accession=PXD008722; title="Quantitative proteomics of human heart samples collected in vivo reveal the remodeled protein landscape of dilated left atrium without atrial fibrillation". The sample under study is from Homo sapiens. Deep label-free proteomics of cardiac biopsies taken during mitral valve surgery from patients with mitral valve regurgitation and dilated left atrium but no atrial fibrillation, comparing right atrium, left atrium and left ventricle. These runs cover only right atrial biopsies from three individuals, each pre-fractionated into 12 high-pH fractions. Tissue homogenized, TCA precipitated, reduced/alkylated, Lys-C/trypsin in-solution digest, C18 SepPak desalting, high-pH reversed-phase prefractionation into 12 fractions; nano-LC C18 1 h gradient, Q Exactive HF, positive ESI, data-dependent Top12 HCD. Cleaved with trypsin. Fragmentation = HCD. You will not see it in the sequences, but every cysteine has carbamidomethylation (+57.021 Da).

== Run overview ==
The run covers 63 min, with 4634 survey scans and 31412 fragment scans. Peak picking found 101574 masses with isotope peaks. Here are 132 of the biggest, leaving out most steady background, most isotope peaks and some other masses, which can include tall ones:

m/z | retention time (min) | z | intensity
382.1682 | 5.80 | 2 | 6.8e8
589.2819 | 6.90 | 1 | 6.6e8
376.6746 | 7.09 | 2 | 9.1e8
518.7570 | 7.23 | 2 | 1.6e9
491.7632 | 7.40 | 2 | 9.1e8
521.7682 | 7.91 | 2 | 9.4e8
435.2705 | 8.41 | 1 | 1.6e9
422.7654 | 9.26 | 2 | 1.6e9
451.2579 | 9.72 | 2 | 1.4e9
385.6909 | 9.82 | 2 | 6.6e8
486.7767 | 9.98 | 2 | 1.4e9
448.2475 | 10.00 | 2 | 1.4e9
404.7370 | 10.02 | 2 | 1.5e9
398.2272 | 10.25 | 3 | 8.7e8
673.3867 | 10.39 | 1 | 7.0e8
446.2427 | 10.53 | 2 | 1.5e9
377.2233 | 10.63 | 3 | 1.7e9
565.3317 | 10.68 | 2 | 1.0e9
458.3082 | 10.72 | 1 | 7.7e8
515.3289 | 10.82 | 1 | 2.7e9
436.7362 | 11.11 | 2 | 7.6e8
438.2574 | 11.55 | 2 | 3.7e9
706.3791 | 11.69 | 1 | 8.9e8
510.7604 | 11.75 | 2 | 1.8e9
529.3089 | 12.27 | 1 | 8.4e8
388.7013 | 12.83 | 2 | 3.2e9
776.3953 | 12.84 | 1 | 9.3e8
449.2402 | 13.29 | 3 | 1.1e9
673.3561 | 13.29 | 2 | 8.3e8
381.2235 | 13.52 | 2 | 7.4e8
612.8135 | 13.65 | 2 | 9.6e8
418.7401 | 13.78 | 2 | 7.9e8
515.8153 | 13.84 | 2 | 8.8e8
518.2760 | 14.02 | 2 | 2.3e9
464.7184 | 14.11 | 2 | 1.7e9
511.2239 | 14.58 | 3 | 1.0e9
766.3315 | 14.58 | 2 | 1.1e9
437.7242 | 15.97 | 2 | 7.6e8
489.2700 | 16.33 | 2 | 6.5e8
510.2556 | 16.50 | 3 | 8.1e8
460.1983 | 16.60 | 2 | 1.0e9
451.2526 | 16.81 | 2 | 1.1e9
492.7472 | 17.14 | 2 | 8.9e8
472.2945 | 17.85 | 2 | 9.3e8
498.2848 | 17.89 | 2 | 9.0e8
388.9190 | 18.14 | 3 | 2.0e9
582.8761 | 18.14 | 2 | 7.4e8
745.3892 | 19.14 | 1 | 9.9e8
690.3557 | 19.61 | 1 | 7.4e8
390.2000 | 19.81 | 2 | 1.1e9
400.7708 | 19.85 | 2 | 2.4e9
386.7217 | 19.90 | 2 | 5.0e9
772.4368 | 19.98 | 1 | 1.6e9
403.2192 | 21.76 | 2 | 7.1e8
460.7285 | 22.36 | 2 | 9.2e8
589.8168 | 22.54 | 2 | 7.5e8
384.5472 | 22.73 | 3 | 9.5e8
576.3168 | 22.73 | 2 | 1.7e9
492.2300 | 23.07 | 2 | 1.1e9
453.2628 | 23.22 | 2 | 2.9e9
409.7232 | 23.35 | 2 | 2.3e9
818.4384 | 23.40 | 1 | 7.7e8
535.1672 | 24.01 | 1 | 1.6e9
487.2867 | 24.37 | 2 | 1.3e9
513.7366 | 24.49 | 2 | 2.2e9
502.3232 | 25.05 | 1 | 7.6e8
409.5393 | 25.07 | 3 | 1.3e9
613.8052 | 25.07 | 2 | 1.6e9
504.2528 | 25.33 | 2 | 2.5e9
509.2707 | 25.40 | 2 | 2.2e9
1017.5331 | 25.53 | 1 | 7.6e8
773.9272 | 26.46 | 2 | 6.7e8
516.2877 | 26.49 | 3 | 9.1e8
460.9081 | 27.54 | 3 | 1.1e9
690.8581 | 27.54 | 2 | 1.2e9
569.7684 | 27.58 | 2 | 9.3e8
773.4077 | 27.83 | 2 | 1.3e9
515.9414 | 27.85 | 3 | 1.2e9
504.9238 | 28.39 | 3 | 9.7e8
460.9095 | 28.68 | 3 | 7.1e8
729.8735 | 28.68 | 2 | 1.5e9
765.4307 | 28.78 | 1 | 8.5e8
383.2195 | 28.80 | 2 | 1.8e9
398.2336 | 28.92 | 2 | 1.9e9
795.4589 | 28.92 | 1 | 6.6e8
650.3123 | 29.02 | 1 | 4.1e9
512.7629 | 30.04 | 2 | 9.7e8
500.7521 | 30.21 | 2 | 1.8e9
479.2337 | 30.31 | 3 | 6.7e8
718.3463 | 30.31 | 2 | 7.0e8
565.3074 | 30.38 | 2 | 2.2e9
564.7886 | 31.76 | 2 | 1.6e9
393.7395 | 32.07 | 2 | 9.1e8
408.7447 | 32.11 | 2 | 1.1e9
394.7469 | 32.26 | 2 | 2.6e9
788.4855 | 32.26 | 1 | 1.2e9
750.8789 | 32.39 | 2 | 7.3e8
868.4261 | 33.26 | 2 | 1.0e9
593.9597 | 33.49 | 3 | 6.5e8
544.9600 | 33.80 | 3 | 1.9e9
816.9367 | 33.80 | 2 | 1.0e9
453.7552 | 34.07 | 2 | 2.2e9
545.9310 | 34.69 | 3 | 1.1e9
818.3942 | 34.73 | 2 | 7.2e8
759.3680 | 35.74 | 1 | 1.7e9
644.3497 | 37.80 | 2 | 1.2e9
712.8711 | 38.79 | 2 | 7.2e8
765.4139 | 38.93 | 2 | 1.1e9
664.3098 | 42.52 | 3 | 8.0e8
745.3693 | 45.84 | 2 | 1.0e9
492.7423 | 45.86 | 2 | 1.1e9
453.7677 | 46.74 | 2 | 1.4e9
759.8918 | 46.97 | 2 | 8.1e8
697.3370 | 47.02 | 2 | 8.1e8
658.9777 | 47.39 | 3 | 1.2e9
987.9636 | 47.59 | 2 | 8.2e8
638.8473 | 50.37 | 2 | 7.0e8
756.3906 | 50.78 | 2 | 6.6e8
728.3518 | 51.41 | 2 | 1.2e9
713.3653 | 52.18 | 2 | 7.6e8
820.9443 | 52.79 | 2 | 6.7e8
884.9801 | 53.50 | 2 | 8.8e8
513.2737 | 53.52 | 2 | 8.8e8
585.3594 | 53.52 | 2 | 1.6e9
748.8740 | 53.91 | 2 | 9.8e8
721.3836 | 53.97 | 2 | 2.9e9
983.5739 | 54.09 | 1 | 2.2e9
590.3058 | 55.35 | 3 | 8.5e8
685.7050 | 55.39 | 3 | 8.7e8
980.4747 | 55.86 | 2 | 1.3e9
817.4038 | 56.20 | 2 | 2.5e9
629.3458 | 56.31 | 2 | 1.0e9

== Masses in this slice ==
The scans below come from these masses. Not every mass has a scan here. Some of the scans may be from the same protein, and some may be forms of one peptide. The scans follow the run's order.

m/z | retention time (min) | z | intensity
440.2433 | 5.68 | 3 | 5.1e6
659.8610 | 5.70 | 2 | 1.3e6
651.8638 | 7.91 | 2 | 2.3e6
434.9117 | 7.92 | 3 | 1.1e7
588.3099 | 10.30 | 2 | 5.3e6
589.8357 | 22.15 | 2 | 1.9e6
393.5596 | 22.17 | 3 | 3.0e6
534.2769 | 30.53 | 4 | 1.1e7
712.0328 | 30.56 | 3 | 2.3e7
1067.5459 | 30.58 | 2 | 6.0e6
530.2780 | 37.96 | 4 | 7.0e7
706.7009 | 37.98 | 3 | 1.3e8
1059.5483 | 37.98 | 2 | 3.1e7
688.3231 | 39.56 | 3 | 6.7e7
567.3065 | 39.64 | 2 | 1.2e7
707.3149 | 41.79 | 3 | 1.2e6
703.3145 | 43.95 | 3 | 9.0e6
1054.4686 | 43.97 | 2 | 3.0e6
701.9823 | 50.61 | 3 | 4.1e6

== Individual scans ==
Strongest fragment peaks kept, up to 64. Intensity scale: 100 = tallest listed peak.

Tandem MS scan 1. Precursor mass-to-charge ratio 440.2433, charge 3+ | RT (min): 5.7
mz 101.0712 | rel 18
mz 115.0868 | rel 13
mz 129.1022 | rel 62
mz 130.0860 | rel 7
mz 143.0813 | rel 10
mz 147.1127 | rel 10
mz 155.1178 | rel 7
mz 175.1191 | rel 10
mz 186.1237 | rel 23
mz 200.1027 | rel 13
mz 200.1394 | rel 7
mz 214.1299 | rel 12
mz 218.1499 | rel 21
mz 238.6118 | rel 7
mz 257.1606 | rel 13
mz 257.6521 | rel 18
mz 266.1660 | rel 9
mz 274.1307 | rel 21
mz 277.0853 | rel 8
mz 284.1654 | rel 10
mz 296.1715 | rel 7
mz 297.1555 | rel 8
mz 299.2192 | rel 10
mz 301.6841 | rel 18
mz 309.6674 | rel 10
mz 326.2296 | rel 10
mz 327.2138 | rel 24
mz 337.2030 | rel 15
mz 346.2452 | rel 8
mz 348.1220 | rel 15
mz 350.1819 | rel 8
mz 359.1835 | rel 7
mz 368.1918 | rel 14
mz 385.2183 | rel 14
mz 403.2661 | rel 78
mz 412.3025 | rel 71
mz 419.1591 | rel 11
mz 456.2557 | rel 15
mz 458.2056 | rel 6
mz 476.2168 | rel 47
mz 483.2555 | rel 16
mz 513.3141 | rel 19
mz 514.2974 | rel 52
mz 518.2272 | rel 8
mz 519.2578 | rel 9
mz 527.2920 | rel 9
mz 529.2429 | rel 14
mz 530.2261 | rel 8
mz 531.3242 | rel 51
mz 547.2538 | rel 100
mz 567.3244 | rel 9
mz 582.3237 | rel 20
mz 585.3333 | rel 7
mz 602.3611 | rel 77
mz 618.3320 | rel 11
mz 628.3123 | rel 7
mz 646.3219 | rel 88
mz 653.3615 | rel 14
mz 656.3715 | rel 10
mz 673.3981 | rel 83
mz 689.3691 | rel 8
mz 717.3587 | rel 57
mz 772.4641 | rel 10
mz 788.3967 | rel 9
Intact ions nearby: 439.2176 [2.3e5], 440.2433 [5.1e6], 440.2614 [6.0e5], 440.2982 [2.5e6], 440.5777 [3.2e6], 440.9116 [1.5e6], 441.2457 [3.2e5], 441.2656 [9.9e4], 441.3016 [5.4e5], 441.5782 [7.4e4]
What each peak is: 147.1127 = y1; 218.1499 = y2; 346.2452 = y3; 403.2661 = y4; 531.3242 = y5; 266.1660 = y5^2+; 602.3611 = y6; 301.6841 = y6^2+; 673.3981 = y7; 337.2030 = y7^2+; 772.4641 = y8; 200.1394 = b2; 476.2168 = b4; 238.6118 = b4^2+; 547.2538 = b5; 274.1307 = b5^2+; 646.3219 = b6; 717.3587 = b7; 359.1835 = b7^2+; 788.3967 = b8; 129.1022 = y1-H2O; 130.0860 = y1-NH3; 514.2974 = y5-NH3; 257.6521 = y5-NH3^2+; 585.3333 = y6-NH3; 656.3715 = y7-NH3; 458.2056 = b4-H2O; 483.2555 = b5-CH4SO; 529.2429 = b5-H2O; 530.2261 = b5-NH3; 582.3237 = b6-CH4SO; 628.3123 = b6-H2O; 653.3615 = b7-CH4SO; 350.1819 = b7-H2O^2+; 519.2578 = a5; 618.3320 = a6; 689.3691 = a7; 115.0868 = internal AA-CO; 143.0813 = internal AA; 186.1237 = internal GK; 200.1027 = internal AQ; 257.1606 = internal GKA; 277.0853 = internal M(ox)E; 348.1220 = internal AM(ox)E; 385.2183 = internal AQGK; 419.1591 = internal AM(ox)EA; 101.0712 = Q immonium
Best hit: KAM(ox)EAVAAQGKAK - 99%
Source protein: Phosphoglycerate mutase 2 (PGAM2, P15259) (or a close relative)

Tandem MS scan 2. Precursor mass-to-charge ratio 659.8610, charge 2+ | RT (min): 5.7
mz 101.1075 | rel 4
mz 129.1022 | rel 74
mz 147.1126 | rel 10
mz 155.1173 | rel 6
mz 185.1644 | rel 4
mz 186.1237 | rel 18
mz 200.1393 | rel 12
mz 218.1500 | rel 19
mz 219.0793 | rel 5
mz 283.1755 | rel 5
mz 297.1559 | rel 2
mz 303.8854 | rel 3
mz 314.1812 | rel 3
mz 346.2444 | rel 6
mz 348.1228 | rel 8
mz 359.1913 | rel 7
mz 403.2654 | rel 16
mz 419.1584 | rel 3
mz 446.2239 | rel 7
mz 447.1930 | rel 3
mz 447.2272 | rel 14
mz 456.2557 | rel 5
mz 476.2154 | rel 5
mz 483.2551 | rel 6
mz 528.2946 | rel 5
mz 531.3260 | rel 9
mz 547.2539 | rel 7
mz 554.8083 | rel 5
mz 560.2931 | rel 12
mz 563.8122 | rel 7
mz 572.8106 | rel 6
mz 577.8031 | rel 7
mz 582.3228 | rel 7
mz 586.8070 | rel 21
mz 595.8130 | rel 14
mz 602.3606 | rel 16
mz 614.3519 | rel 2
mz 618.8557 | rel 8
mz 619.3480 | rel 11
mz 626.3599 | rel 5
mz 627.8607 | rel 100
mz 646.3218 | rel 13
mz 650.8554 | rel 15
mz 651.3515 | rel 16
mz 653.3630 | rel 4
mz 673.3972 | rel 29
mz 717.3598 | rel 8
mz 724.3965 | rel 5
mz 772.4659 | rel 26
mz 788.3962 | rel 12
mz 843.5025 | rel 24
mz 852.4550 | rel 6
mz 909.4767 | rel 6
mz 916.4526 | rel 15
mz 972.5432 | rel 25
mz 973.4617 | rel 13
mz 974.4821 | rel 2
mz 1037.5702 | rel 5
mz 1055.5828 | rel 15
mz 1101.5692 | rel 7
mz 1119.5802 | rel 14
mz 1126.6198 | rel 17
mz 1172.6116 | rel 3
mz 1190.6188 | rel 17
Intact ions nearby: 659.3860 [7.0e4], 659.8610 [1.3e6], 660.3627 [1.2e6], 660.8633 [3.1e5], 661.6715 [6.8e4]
The same neutral mass as scan 1, in a different charge state and at about the same time. The peaks in common include that scan's y1, y2, y3, y4, y5, y6, y7 and y8.
What each peak is: 147.1126 = y1; 218.1500 = y2; 346.2444 = y3; 403.2654 = y4; 531.3260 = y5; 602.3606 = y6; 673.3972 = y7; 772.4659 = y8; 843.5025 = y9; 972.5432 = y10; 1119.5802 = y11; 560.2931 = y11^2+; 1190.6188 = y12; 595.8130 = y12^2+; 200.1393 = b2; 476.2154 = b4; 547.2539 = b5; 646.3218 = b6; 717.3598 = b7; 788.3962 = b8; 916.4526 = b9; 1101.5692 = b11; 1172.6116 = b12; 586.8070 = b12^2+; 129.1022 = y1-H2O; 1055.5828 = y11-CH4SO; 528.2946 = y11-CH4SO^2+; 1126.6198 = y12-CH4SO; 563.8122 = y12-CH4SO^2+; 283.1755 = b3-CH4SO; 483.2551 = b5-CH4SO; 582.3228 = b6-CH4SO; 653.3630 = b7-CH4SO; 724.3965 = b8-CH4SO; 852.4550 = b9-CH4SO; 909.4767 = b10-CH4SO; 1037.5702 = b11-CH4SO; 577.8031 = b12-H2O^2+; 101.1075 = a1; 627.8607 = precursor-CH4SO^2+; 650.8554 = precursor-H2O^2+; 651.3515 = precursor-NH3^2+; 186.1237 = internal GK; 219.0793 = internal AM(ox); 314.1812 = internal QGK; 348.1228 = internal AM(ox)E; 419.1584 = internal AM(ox)EA; 447.1930 = internal M(ox)EAV
Best hit: KAM(ox)EAVAAQGKAK - 99%
Source protein: Phosphoglycerate mutase 2 (PGAM2, P15259) (or a close relative)

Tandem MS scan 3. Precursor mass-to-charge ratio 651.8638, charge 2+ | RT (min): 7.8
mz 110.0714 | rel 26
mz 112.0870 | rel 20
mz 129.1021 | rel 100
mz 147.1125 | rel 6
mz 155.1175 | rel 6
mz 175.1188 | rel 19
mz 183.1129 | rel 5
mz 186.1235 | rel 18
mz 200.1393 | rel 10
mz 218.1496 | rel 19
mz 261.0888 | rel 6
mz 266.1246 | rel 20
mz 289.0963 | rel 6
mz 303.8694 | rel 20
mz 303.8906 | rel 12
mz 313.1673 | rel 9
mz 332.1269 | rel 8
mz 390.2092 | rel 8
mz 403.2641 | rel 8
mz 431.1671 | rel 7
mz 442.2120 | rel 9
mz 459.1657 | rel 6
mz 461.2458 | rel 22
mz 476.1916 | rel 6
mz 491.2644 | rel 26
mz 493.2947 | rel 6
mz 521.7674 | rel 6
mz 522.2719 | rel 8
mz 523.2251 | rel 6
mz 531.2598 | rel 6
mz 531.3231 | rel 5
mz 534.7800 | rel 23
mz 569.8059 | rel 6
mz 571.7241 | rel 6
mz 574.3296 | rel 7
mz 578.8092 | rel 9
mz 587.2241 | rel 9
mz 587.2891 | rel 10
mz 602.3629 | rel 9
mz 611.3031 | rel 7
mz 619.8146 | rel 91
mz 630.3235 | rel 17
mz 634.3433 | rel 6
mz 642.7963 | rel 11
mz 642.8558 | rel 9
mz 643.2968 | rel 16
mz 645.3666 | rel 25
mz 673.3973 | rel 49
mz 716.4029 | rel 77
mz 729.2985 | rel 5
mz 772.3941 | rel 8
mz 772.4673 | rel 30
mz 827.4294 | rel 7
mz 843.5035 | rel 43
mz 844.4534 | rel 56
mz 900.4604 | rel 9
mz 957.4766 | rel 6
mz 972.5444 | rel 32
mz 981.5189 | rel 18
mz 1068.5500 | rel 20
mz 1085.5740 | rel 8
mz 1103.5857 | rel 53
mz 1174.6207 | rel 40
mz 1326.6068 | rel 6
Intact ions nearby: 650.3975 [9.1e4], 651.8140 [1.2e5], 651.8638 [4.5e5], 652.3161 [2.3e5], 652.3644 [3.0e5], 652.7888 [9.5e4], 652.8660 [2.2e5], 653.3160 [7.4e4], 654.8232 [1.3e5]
Compared with scan 2, this peptide measures about 15.99 Da lighter. The peaks in common include that scan's y2, y4, y5, y6, y7, y8, y9 and y10. Shifted by that mass: scan 2's b5 to 531.2598, b6 to 630.3235, b8 to 772.3941, b9 to 900.4604, b11 to 1085.5740.
What each peak is: 147.1125 = y1; 218.1496 = y2; 403.2641 = y4; 531.3231 = y5; 602.3629 = y6; 673.3973 = y7; 772.4673 = y8; 843.5035 = y9; 972.5444 = y10; 1103.5857 = y11; 1174.6207 = y12; 200.1393 = b2; 531.2598 = b5; 630.3235 = b6; 772.3941 = b8; 900.4604 = b9; 957.4766 = b10; 1085.5740 = b11; 578.8092 = b12^2+; 129.1021 = y1-H2O; 183.1129 = b2-NH3; 313.1673 = b3-H2O; 442.2120 = b4-H2O; 1068.5500 = b11-NH3; 534.7800 = b11-NH3^2+; 569.8059 = b12-H2O^2+; 642.8558 = precursor-H2O^2+; 332.1269 = internal AME
Best hit: KAMEAVAAQGKAK - 99%
Source protein: Phosphoglycerate mutase 2 (PGAM2, P15259) (or a close relative)

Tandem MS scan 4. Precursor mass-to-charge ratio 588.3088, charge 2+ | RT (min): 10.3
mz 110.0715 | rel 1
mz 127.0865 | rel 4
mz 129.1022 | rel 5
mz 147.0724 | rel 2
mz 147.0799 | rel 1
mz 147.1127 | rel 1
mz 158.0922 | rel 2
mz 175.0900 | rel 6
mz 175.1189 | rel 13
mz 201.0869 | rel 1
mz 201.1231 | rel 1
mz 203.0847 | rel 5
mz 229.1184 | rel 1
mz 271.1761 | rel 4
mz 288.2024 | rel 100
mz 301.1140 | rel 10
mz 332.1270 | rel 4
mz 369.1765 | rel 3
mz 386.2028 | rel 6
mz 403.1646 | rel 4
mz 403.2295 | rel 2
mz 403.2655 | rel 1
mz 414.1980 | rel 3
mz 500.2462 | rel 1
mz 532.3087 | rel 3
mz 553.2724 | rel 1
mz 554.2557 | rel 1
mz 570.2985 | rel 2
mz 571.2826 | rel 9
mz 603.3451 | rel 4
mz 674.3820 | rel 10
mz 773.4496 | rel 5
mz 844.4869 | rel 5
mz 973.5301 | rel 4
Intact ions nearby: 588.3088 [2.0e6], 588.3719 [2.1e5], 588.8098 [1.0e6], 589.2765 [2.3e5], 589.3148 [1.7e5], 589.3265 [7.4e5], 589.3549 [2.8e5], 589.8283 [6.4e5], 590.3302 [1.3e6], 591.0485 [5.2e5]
What each peak is: 147.1127 = y1; 403.2655 = y4; 532.3087 = y5; 603.3451 = y6; 674.3820 = y7; 773.4496 = y8; 844.4869 = y9; 973.5301 = y10; 203.0847 = b2; 332.1270 = b3; 403.1646 = b4; 129.1022 = y1-H2O; 201.1231 = y2-NH3; 175.0900 = a2; 386.2028 = internal AQ(deam)GK
Best hit: AMEAVAAQ(deam)GKAK - 99%
Source protein: Phosphoglycerate mutase 2 (PGAM2, P15259) (or a close relative)

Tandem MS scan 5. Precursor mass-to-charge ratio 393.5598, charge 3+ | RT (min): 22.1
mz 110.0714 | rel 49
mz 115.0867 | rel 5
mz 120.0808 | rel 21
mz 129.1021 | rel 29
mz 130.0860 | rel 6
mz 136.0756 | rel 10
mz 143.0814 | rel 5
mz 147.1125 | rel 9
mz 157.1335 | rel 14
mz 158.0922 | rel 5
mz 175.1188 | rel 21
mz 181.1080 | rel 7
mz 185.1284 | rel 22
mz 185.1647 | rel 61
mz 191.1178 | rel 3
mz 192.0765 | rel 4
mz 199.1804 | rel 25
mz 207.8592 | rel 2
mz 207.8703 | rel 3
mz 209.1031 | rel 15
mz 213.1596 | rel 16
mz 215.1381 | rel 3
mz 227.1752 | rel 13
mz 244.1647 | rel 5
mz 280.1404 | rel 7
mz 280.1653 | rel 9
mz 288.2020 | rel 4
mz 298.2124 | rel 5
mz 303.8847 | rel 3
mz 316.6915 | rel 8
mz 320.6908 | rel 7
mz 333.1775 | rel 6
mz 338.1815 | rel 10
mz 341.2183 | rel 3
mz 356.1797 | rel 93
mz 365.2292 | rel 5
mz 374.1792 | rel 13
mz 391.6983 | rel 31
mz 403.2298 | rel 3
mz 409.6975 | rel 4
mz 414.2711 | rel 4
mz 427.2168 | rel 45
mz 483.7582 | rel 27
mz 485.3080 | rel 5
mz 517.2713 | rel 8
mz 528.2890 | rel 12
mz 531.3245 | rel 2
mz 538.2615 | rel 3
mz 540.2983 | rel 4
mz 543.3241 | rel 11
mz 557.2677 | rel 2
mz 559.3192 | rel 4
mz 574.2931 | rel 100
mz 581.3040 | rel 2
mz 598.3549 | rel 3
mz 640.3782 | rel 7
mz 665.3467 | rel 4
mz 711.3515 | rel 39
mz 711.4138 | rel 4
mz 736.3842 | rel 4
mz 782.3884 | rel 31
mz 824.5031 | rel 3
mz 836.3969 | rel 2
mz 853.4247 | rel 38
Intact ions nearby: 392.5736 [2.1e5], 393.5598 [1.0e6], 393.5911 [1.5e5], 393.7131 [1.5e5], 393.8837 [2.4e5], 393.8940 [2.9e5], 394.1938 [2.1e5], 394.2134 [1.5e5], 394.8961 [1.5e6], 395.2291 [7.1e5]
What each peak is: 175.1188 = y1; 288.2020 = y2; 403.2298 = y3; 517.2713 = y4; 574.2931 = y5; 711.3515 = y6; 356.1797 = y6^2+; 782.3884 = y7; 391.6983 = y7^2+; 853.4247 = y8; 427.2168 = y8^2+; 483.7582 = y9^2+; 540.2983 = y10^2+; 213.1596 = b2; 158.0922 = y1-NH3; 557.2677 = y5-NH3; 836.3969 = y8-NH3; 185.1647 = a2; 115.0867 = internal AA-CO; 143.0814 = internal AA; 157.1335 = internal IA-CO; 181.1080 = internal AH-CO; 185.1284 = internal IA; 199.1804 = internal LI-CO; 209.1031 = internal AH; 227.1752 = internal LI; 280.1404 = internal AAH; 298.2124 = internal LIA; 110.0714 = H immonium
Best hit: VLIAAHGNS(fo)LR - 90%
Source protein: Phosphoglycerate mutase 2 (PGAM2, P15259) (or a close relative)

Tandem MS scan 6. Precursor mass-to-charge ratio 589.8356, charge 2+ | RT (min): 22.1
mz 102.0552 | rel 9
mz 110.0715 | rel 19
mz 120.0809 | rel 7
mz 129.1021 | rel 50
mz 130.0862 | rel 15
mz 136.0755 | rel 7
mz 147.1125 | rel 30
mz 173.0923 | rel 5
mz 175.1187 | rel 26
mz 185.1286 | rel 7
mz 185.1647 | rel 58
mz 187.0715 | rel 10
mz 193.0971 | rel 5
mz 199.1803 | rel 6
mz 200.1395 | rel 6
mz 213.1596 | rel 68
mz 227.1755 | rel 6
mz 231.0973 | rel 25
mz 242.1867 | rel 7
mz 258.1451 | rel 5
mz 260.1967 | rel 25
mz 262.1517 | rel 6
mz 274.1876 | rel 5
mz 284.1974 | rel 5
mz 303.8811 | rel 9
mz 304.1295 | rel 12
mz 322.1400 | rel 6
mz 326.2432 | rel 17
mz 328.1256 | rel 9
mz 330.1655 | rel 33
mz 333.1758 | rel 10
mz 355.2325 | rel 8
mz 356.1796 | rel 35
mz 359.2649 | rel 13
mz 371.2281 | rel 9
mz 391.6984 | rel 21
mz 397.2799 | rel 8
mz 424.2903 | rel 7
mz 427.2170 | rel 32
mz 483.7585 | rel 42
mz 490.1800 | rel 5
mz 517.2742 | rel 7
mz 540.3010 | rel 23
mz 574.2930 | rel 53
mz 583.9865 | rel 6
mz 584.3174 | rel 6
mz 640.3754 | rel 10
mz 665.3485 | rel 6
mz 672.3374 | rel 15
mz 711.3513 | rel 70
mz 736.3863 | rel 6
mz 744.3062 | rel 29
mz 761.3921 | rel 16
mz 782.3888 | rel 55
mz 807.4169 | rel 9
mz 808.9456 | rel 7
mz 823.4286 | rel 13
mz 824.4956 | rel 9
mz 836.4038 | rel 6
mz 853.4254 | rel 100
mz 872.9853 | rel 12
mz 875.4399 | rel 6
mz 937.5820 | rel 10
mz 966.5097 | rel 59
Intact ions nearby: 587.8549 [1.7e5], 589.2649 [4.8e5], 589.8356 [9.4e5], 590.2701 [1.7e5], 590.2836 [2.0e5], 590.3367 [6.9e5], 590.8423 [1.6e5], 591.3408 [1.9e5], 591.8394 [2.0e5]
The same neutral mass as scan 5, at another charge and at about the same time. The peaks in common include scan 5's y6, y6^2+, y7, y7^2+, y8, y8^2+, y9^2+ and y10^2+.
What each peak is: 175.1187 = y1; 517.2742 = y4; 574.2930 = y5; 711.3513 = y6; 356.1796 = y6^2+; 782.3888 = y7; 391.6984 = y7^2+; 853.4254 = y8; 427.2170 = y8^2+; 966.5097 = y9; 483.7585 = y9^2+; 540.3010 = y10^2+; 213.1596 = b2; 326.2432 = b3; 397.2799 = b4; 836.4038 = y8-NH3; 185.1647 = a2; 185.1286 = internal IA; 199.1803 = internal LI-CO; 227.1755 = internal LI; 110.0715 = H immonium
Best hit: VLIAAHGNS(fo)LR - 85%
Source protein: Phosphoglycerate mutase 2 (PGAM2, P15259) (or a close relative)

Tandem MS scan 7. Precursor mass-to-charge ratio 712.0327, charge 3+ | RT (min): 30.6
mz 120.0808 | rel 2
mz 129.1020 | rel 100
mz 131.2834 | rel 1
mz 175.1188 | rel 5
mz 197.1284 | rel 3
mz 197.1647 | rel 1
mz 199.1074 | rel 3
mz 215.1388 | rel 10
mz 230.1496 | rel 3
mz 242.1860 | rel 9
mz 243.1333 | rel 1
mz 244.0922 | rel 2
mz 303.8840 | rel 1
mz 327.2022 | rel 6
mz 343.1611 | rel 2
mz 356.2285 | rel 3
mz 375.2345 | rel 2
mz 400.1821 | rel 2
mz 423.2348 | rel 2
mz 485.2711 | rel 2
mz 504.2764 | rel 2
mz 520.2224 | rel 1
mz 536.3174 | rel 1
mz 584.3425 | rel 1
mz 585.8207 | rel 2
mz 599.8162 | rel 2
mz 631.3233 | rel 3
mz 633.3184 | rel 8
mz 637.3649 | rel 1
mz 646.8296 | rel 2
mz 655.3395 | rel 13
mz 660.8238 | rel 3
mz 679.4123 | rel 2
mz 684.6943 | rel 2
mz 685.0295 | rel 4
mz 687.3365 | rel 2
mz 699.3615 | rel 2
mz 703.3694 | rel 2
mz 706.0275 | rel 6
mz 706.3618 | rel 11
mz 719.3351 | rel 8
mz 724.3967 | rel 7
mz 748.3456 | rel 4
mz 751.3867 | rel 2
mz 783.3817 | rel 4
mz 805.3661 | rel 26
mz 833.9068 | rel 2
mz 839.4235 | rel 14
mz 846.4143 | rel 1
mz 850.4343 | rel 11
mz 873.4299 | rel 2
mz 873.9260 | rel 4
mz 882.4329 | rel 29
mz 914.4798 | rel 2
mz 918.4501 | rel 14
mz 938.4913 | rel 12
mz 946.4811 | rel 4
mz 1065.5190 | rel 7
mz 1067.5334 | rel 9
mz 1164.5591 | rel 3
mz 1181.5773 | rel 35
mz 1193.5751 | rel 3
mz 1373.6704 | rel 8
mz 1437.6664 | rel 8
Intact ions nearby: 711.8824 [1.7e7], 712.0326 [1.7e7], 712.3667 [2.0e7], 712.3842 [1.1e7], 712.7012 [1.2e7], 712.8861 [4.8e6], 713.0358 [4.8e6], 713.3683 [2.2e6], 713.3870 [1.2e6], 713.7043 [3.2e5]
What each peak is: 175.1188 = y1; 375.2345 = y3; 504.2764 = y4; 633.3184 = y5; 748.3456 = y6; 805.3661 = y7; 918.4501 = y8; 1065.5190 = y9; 1193.5751 = y10; 1437.6664 = y12; 719.3351 = y12^2+; 783.3817 = y13^2+; 833.9068 = y14^2+; 882.4329 = y15^2+; 946.4811 = y16^2+; 631.3233 = y16^3+; 243.1333 = b2; 751.3867 = b13^2+; 1373.6704 = y12-CH4SO; 687.3365 = y12-CH4SO^2+; 850.4343 = y15-CH4SO^2+; 873.4299 = y15-H2O^2+; 873.9260 = y15-NH3^2+; 914.4798 = y16-CH4SO^2+; 679.4123 = b6-H2O; 599.8162 = b10-H2O^2+; 215.1388 = a2; 706.0275 = precursor-H2O^3+; 706.3618 = precursor-NH3^3+; 327.2022 = internal KPT; 520.2224 = internal PM(ox)QF; 120.0808 = F immonium
Best hit: ELKPTKPM(ox)QFLGDEETVR - 99%
Source protein: Phosphoglycerate mutase 2 (PGAM2, P15259)
Apparently also in the isolation window: IKNEVDSTLTFR, 2+, precursor 711.88. Ions: 242.1860 = b2; 356.2285 = b3; 423.2348 = y3; 485.2711 = b4; 536.3174 = y4; 584.3425 = b5; 637.3649 = y5; 699.3615 = b6; 724.3967 = y6; 839.4235 = y7; 938.4913 = y8; 1067.5334 = y9; 1181.5773 = y10

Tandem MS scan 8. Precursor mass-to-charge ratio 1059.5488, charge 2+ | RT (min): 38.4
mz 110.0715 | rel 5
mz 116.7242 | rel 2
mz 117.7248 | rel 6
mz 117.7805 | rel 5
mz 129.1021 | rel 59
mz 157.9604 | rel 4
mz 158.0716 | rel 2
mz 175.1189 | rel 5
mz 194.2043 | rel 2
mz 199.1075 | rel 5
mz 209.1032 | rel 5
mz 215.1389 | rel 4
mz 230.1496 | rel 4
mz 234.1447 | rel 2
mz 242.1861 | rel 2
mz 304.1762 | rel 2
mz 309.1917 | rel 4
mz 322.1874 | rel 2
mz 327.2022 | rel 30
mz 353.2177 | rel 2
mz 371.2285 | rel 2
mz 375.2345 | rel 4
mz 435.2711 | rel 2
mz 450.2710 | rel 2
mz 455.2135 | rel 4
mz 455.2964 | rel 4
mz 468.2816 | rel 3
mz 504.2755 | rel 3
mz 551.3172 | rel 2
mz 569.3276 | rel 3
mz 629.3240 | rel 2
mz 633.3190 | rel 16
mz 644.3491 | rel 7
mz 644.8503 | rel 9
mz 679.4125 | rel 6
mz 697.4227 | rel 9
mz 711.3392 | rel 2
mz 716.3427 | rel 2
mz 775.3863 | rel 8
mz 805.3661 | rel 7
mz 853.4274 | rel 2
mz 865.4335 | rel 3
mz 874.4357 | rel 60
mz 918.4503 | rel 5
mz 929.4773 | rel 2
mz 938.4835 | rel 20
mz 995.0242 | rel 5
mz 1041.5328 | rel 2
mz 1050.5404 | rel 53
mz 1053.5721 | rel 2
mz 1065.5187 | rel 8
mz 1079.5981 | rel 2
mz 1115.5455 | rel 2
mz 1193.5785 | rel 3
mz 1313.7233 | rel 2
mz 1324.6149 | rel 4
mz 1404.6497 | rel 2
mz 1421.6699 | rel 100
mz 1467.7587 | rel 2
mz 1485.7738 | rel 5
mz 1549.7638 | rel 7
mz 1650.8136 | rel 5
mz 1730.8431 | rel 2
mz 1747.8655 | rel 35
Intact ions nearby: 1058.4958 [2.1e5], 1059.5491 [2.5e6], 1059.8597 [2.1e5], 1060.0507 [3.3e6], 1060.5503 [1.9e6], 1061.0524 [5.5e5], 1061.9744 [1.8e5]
Relative to scan 7, this peptide measures about 15.99 Da lighter. The peaks in common include scan 7's y1, y3, y4, y5, y7, y8, y9 and y10. Moved by the same mass, divided by the ion's charge: that scan's y12 to 1421.6699, y12^2+ to 711.3392, y13^2+ to 775.3863, y15^2+ to 874.4357, y16^2+ to 938.4835.
What each peak is: 175.1189 = y1; 375.2345 = y3; 504.2755 = y4; 633.3190 = y5; 805.3661 = y7; 918.4503 = y8; 1065.5187 = y9; 1193.5785 = y10; 1324.6149 = y11; 1421.6699 = y12; 711.3392 = y12^2+; 1549.7638 = y13; 775.3863 = y13^2+; 1650.8136 = y14; 1747.8655 = y15; 874.4357 = y15^2+; 938.4835 = y16^2+; 995.0242 = y17^2+; 371.2285 = b3; 468.2816 = b4; 569.3276 = b5; 697.4227 = b6; 1053.5721 = b9; 1313.7233 = b11; 1485.7738 = b13; 1404.6497 = y12-NH3; 1730.8431 = y15-NH3; 865.4335 = y15-H2O^2+; 929.4773 = y16-H2O^2+; 353.2177 = b3-H2O; 450.2710 = b4-H2O; 551.3172 = b5-H2O; 679.4125 = b6-H2O; 1467.7587 = b13-H2O; 215.1389 = a2; 1050.5404 = precursor-H2O^2+; 199.1075 = internal PT; 230.1496 = internal TK; 242.1861 = internal LK; 309.1917 = internal KPT-H2O; 327.2022 = internal KPT; 455.2964 = internal KPTK
Best hit: ELKPTKPMQFLGDEETVR - 99%
Source protein: Phosphoglycerate mutase 2 (PGAM2, P15259)

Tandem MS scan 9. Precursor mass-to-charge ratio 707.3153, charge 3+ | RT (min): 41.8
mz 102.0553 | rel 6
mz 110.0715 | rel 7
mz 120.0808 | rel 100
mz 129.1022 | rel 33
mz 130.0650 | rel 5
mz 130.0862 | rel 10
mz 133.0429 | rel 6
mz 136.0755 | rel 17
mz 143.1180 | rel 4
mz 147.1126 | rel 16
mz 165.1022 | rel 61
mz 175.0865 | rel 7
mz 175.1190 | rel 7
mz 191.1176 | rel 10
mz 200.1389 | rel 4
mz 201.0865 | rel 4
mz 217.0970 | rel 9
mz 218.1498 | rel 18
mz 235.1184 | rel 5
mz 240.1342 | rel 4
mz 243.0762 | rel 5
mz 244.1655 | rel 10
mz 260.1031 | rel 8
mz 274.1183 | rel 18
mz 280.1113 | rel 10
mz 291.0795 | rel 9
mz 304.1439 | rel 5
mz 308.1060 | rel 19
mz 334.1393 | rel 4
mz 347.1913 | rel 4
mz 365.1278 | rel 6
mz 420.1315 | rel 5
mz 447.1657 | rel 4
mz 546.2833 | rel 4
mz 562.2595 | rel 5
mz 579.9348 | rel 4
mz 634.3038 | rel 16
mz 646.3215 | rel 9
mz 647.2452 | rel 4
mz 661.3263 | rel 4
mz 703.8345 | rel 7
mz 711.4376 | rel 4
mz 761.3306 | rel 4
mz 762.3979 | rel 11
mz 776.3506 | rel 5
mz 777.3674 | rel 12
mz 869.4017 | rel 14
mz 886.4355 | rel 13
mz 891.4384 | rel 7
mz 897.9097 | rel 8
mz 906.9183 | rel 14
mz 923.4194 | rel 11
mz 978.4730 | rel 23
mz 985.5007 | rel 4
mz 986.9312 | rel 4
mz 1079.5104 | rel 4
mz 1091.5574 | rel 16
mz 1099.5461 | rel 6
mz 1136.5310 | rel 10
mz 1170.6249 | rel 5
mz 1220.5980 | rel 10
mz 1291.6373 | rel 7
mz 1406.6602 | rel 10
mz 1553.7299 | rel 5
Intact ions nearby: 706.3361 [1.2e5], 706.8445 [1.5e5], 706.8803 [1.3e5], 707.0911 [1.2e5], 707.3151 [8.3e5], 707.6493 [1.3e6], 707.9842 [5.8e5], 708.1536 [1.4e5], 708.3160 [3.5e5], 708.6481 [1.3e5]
What each peak is: 147.1126 = y1; 218.1498 = y2; 347.1913 = y3; 634.3038 = y6; 762.3979 = y7; 891.4384 = y8; 978.4730 = y9; 1091.5574 = y10; 546.2833 = y10^2+; 1220.5980 = y11; 1291.6373 = y12; 646.3215 = y12^2+; 1406.6602 = y13; 703.8345 = y13^2+; 1553.7299 = y14; 777.3674 = y14^2+; 906.9183 = y16^2+; 986.9312 = y17^2+; 308.1060 = b2; 365.1278 = b3; 129.1022 = y1-H2O; 130.0862 = y1-NH3; 200.1389 = y2-H2O; 869.4017 = y15-H2O^2+; 897.9097 = y16-H2O^2+; 280.1113 = a2; 201.0865 = internal AE; 260.1031 = internal GW(ox); 334.1393 = internal FDA; 420.1315 = internal CGW(ox); 102.0553 = E immonium; 120.0808 = F immonium; 133.0429 = C(cam) immonium
Best hit: FCGW(ox)FDAELSEKGTEEAK - 90%
Source protein: Phosphoglycerate mutase 2 (PGAM2, P15259)

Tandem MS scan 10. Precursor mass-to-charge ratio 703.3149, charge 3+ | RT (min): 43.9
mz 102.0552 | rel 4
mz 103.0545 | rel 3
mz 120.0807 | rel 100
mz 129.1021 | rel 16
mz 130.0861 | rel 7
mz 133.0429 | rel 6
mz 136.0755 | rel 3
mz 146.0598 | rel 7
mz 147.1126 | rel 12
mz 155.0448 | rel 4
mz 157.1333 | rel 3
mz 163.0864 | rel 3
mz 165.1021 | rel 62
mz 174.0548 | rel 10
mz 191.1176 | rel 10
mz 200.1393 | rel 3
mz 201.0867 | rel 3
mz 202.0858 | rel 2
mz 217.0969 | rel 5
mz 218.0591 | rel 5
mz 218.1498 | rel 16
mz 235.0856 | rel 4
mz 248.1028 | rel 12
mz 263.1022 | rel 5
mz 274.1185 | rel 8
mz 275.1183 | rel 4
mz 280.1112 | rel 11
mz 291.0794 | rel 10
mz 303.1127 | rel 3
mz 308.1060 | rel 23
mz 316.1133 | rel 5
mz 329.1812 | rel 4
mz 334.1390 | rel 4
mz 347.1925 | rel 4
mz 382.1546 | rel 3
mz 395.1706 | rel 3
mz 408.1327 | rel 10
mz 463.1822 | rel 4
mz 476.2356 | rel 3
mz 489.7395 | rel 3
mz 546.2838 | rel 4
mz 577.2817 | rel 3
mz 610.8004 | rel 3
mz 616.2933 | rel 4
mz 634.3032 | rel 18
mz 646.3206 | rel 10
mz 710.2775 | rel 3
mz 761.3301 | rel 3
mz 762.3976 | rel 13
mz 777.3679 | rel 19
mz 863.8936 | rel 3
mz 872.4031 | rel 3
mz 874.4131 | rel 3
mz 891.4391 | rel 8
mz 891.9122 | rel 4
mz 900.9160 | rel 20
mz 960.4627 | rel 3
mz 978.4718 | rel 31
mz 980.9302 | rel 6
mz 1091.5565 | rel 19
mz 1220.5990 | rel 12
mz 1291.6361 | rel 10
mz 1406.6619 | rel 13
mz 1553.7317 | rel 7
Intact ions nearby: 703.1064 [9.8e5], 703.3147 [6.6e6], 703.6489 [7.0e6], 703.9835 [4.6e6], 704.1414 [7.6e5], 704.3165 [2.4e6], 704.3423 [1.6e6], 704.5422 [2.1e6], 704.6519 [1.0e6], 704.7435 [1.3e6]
Relative to scan 9, the neutral mass is about 12.00 Da lighter. The peaks in common include that scan's y10, y10^2+, y11, y12, y12^2+, y13, y14 and y14^2+. Moved by the same mass, divided by the ion's charge: that scan's y16^2+ to 900.9160, y17^2+ to 980.9302.
What each peak is: 147.1126 = y1; 218.1498 = y2; 347.1925 = y3; 476.2356 = y4; 577.2817 = y5; 634.3032 = y6; 762.3976 = y7; 891.4391 = y8; 978.4718 = y9; 489.7395 = y9^2+; 1091.5565 = y10; 546.2838 = y10^2+; 1220.5990 = y11; 610.8004 = y11^2+; 1291.6361 = y12; 646.3206 = y12^2+; 1406.6619 = y13; 1553.7317 = y14; 777.3679 = y14^2+; 872.4031 = y15^2+; 900.9160 = y16^2+; 980.9302 = y17^2+; 308.1060 = b2; 129.1021 = y1-H2O; 130.0861 = y1-NH3; 200.1393 = y2-H2O; 329.1812 = y3-H2O; 616.2933 = y6-H2O; 874.4131 = y8-NH3; 960.4627 = y9-H2O; 863.8936 = y15-NH3^2+; 891.9122 = y16-H2O^2+; 280.1112 = a2; 201.0867 = internal AE; 218.0591 = internal CG; 248.1028 = internal GW(kyn); 263.1022 = internal FD; 316.1133 = internal DAE; 334.1390 = internal FDA; 395.1706 = internal GW(kyn)F; 408.1327 = internal CGW(kyn); 463.1822 = internal FDAE; 102.0552 = E immonium; 120.0807 = F immonium; 133.0429 = C(cam) immonium
Best hit: FCGW(kyn)FDAELSEKGTEEAK - 90%
Source protein: Phosphoglycerate mutase 2 (PGAM2, P15259)

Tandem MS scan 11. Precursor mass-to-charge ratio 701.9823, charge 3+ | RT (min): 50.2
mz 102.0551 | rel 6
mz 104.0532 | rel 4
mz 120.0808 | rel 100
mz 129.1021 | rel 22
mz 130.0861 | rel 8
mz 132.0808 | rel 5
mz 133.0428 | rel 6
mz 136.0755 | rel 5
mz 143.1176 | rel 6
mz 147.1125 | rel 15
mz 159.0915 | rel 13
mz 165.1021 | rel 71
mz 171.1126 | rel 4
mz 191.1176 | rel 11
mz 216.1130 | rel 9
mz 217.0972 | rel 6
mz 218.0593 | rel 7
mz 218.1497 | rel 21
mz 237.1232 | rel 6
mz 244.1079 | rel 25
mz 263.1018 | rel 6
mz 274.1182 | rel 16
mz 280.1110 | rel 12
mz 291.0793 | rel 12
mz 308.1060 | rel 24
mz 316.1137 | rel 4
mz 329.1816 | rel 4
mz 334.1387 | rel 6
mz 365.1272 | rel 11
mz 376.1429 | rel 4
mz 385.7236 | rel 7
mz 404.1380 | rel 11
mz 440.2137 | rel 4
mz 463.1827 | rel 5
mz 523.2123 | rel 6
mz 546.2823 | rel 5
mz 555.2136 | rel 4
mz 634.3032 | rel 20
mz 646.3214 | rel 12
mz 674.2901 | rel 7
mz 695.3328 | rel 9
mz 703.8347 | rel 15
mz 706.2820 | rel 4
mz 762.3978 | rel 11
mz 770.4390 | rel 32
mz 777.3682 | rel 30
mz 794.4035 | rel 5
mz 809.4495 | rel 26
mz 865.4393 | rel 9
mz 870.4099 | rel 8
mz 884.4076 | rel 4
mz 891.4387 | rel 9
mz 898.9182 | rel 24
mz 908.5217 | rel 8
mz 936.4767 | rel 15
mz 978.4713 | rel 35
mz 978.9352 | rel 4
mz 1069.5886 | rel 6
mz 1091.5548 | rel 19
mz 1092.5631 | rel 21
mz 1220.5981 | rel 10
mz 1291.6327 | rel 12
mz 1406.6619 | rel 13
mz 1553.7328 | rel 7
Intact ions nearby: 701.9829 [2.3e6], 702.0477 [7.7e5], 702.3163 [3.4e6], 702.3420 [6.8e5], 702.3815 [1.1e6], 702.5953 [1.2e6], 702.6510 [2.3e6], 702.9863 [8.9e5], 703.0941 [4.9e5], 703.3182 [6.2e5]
Against scan 10, the neutral mass is about 4.00 Da lighter. The peaks in common include that scan's y10, y10^2+, y11, y12, y12^2+, y13, y14 and y14^2+. Shifted by that mass, divided by the ion's charge: scan 10's y15^2+ to 870.4099, y16^2+ to 898.9182, y17^2+ to 978.9352.
What each peak is: 147.1125 = y1; 218.1497 = y2; 634.3032 = y6; 762.3978 = y7; 891.4387 = y8; 978.4713 = y9; 1091.5548 = y10; 546.2823 = y10^2+; 1220.5981 = y11; 1291.6327 = y12; 646.3214 = y12^2+; 1406.6619 = y13; 703.8347 = y13^2+; 1553.7328 = y14; 777.3682 = y14^2+; 870.4099 = y15^2+; 898.9182 = y16^2+; 978.9352 = y17^2+; 308.1060 = b2; 365.1272 = b3; 129.1021 = y1-H2O; 130.0861 = y1-NH3; 329.1816 = y3-H2O; 280.1110 = a2; 216.1130 = internal GW-CO; 218.0593 = internal CG; 244.1079 = internal GW; 263.1018 = internal FD; 316.1137 = internal DAE; 334.1387 = internal FDA; 404.1380 = internal CGW; 463.1827 = internal FDAE; 102.0551 = E immonium; 120.0808 = F immonium; 133.0428 = C(cam) immonium; 159.0915 = W immonium; 1092.5631 = y10 isotope
Best hit: FCGWFDAELSEKGTEEAK - 99%
Source protein: Phosphoglycerate mutase 2 (PGAM2, P15259)

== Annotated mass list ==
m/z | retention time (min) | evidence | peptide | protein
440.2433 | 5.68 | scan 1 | KAM(ox)EAVAAQGKAK | PGAM2 (or a close relative)
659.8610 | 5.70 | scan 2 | KAM(ox)EAVAAQGKAK | PGAM2 (or a close relative)
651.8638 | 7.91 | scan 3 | KAMEAVAAQGKAK | PGAM2 (or a close relative)
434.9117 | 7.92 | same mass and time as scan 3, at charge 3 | KAMEAVAAQGKAK | PGAM2 (or a close relative)
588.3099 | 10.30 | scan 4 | AMEAVAAQ(deam)GKAK | PGAM2 (or a close relative)
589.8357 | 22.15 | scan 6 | VLIAAHGNS(fo)LR | PGAM2 (or a close relative)
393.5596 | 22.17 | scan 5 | VLIAAHGNS(fo)LR | PGAM2 (or a close relative)
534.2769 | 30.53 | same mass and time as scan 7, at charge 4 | ELKPTKPM(ox)QFLGDEETVR | PGAM2
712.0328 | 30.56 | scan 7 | ELKPTKPM(ox)QFLGDEETVR | PGAM2
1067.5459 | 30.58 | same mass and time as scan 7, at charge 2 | ELKPTKPM(ox)QFLGDEETVR | PGAM2
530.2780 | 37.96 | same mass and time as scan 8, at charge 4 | ELKPTKPMQFLGDEETVR | PGAM2
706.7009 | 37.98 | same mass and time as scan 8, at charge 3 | ELKPTKPMQFLGDEETVR | PGAM2
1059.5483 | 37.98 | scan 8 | ELKPTKPMQFLGDEETVR | PGAM2
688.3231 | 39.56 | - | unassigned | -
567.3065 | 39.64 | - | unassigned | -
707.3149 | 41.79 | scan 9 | FCGW(ox)FDAELSEKGTEEAK | PGAM2
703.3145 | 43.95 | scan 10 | FCGW(kyn)FDAELSEKGTEEAK | PGAM2
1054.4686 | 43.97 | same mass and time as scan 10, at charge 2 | FCGW(kyn)FDAELSEKGTEEAK | PGAM2
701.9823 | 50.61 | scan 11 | FCGWFDAELSEKGTEEAK | PGAM2

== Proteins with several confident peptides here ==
- Scans 1, 2, 3, 4, 5, 6, 7, 8, 9, 10 and 11: 5 peptides of Phosphoglycerate mutase 2 (PGAM2, P15259). These scans cover residues 22-39, 181-191 and 223-253 of its 253 residues. 3 of the peptides could also come from a close relative.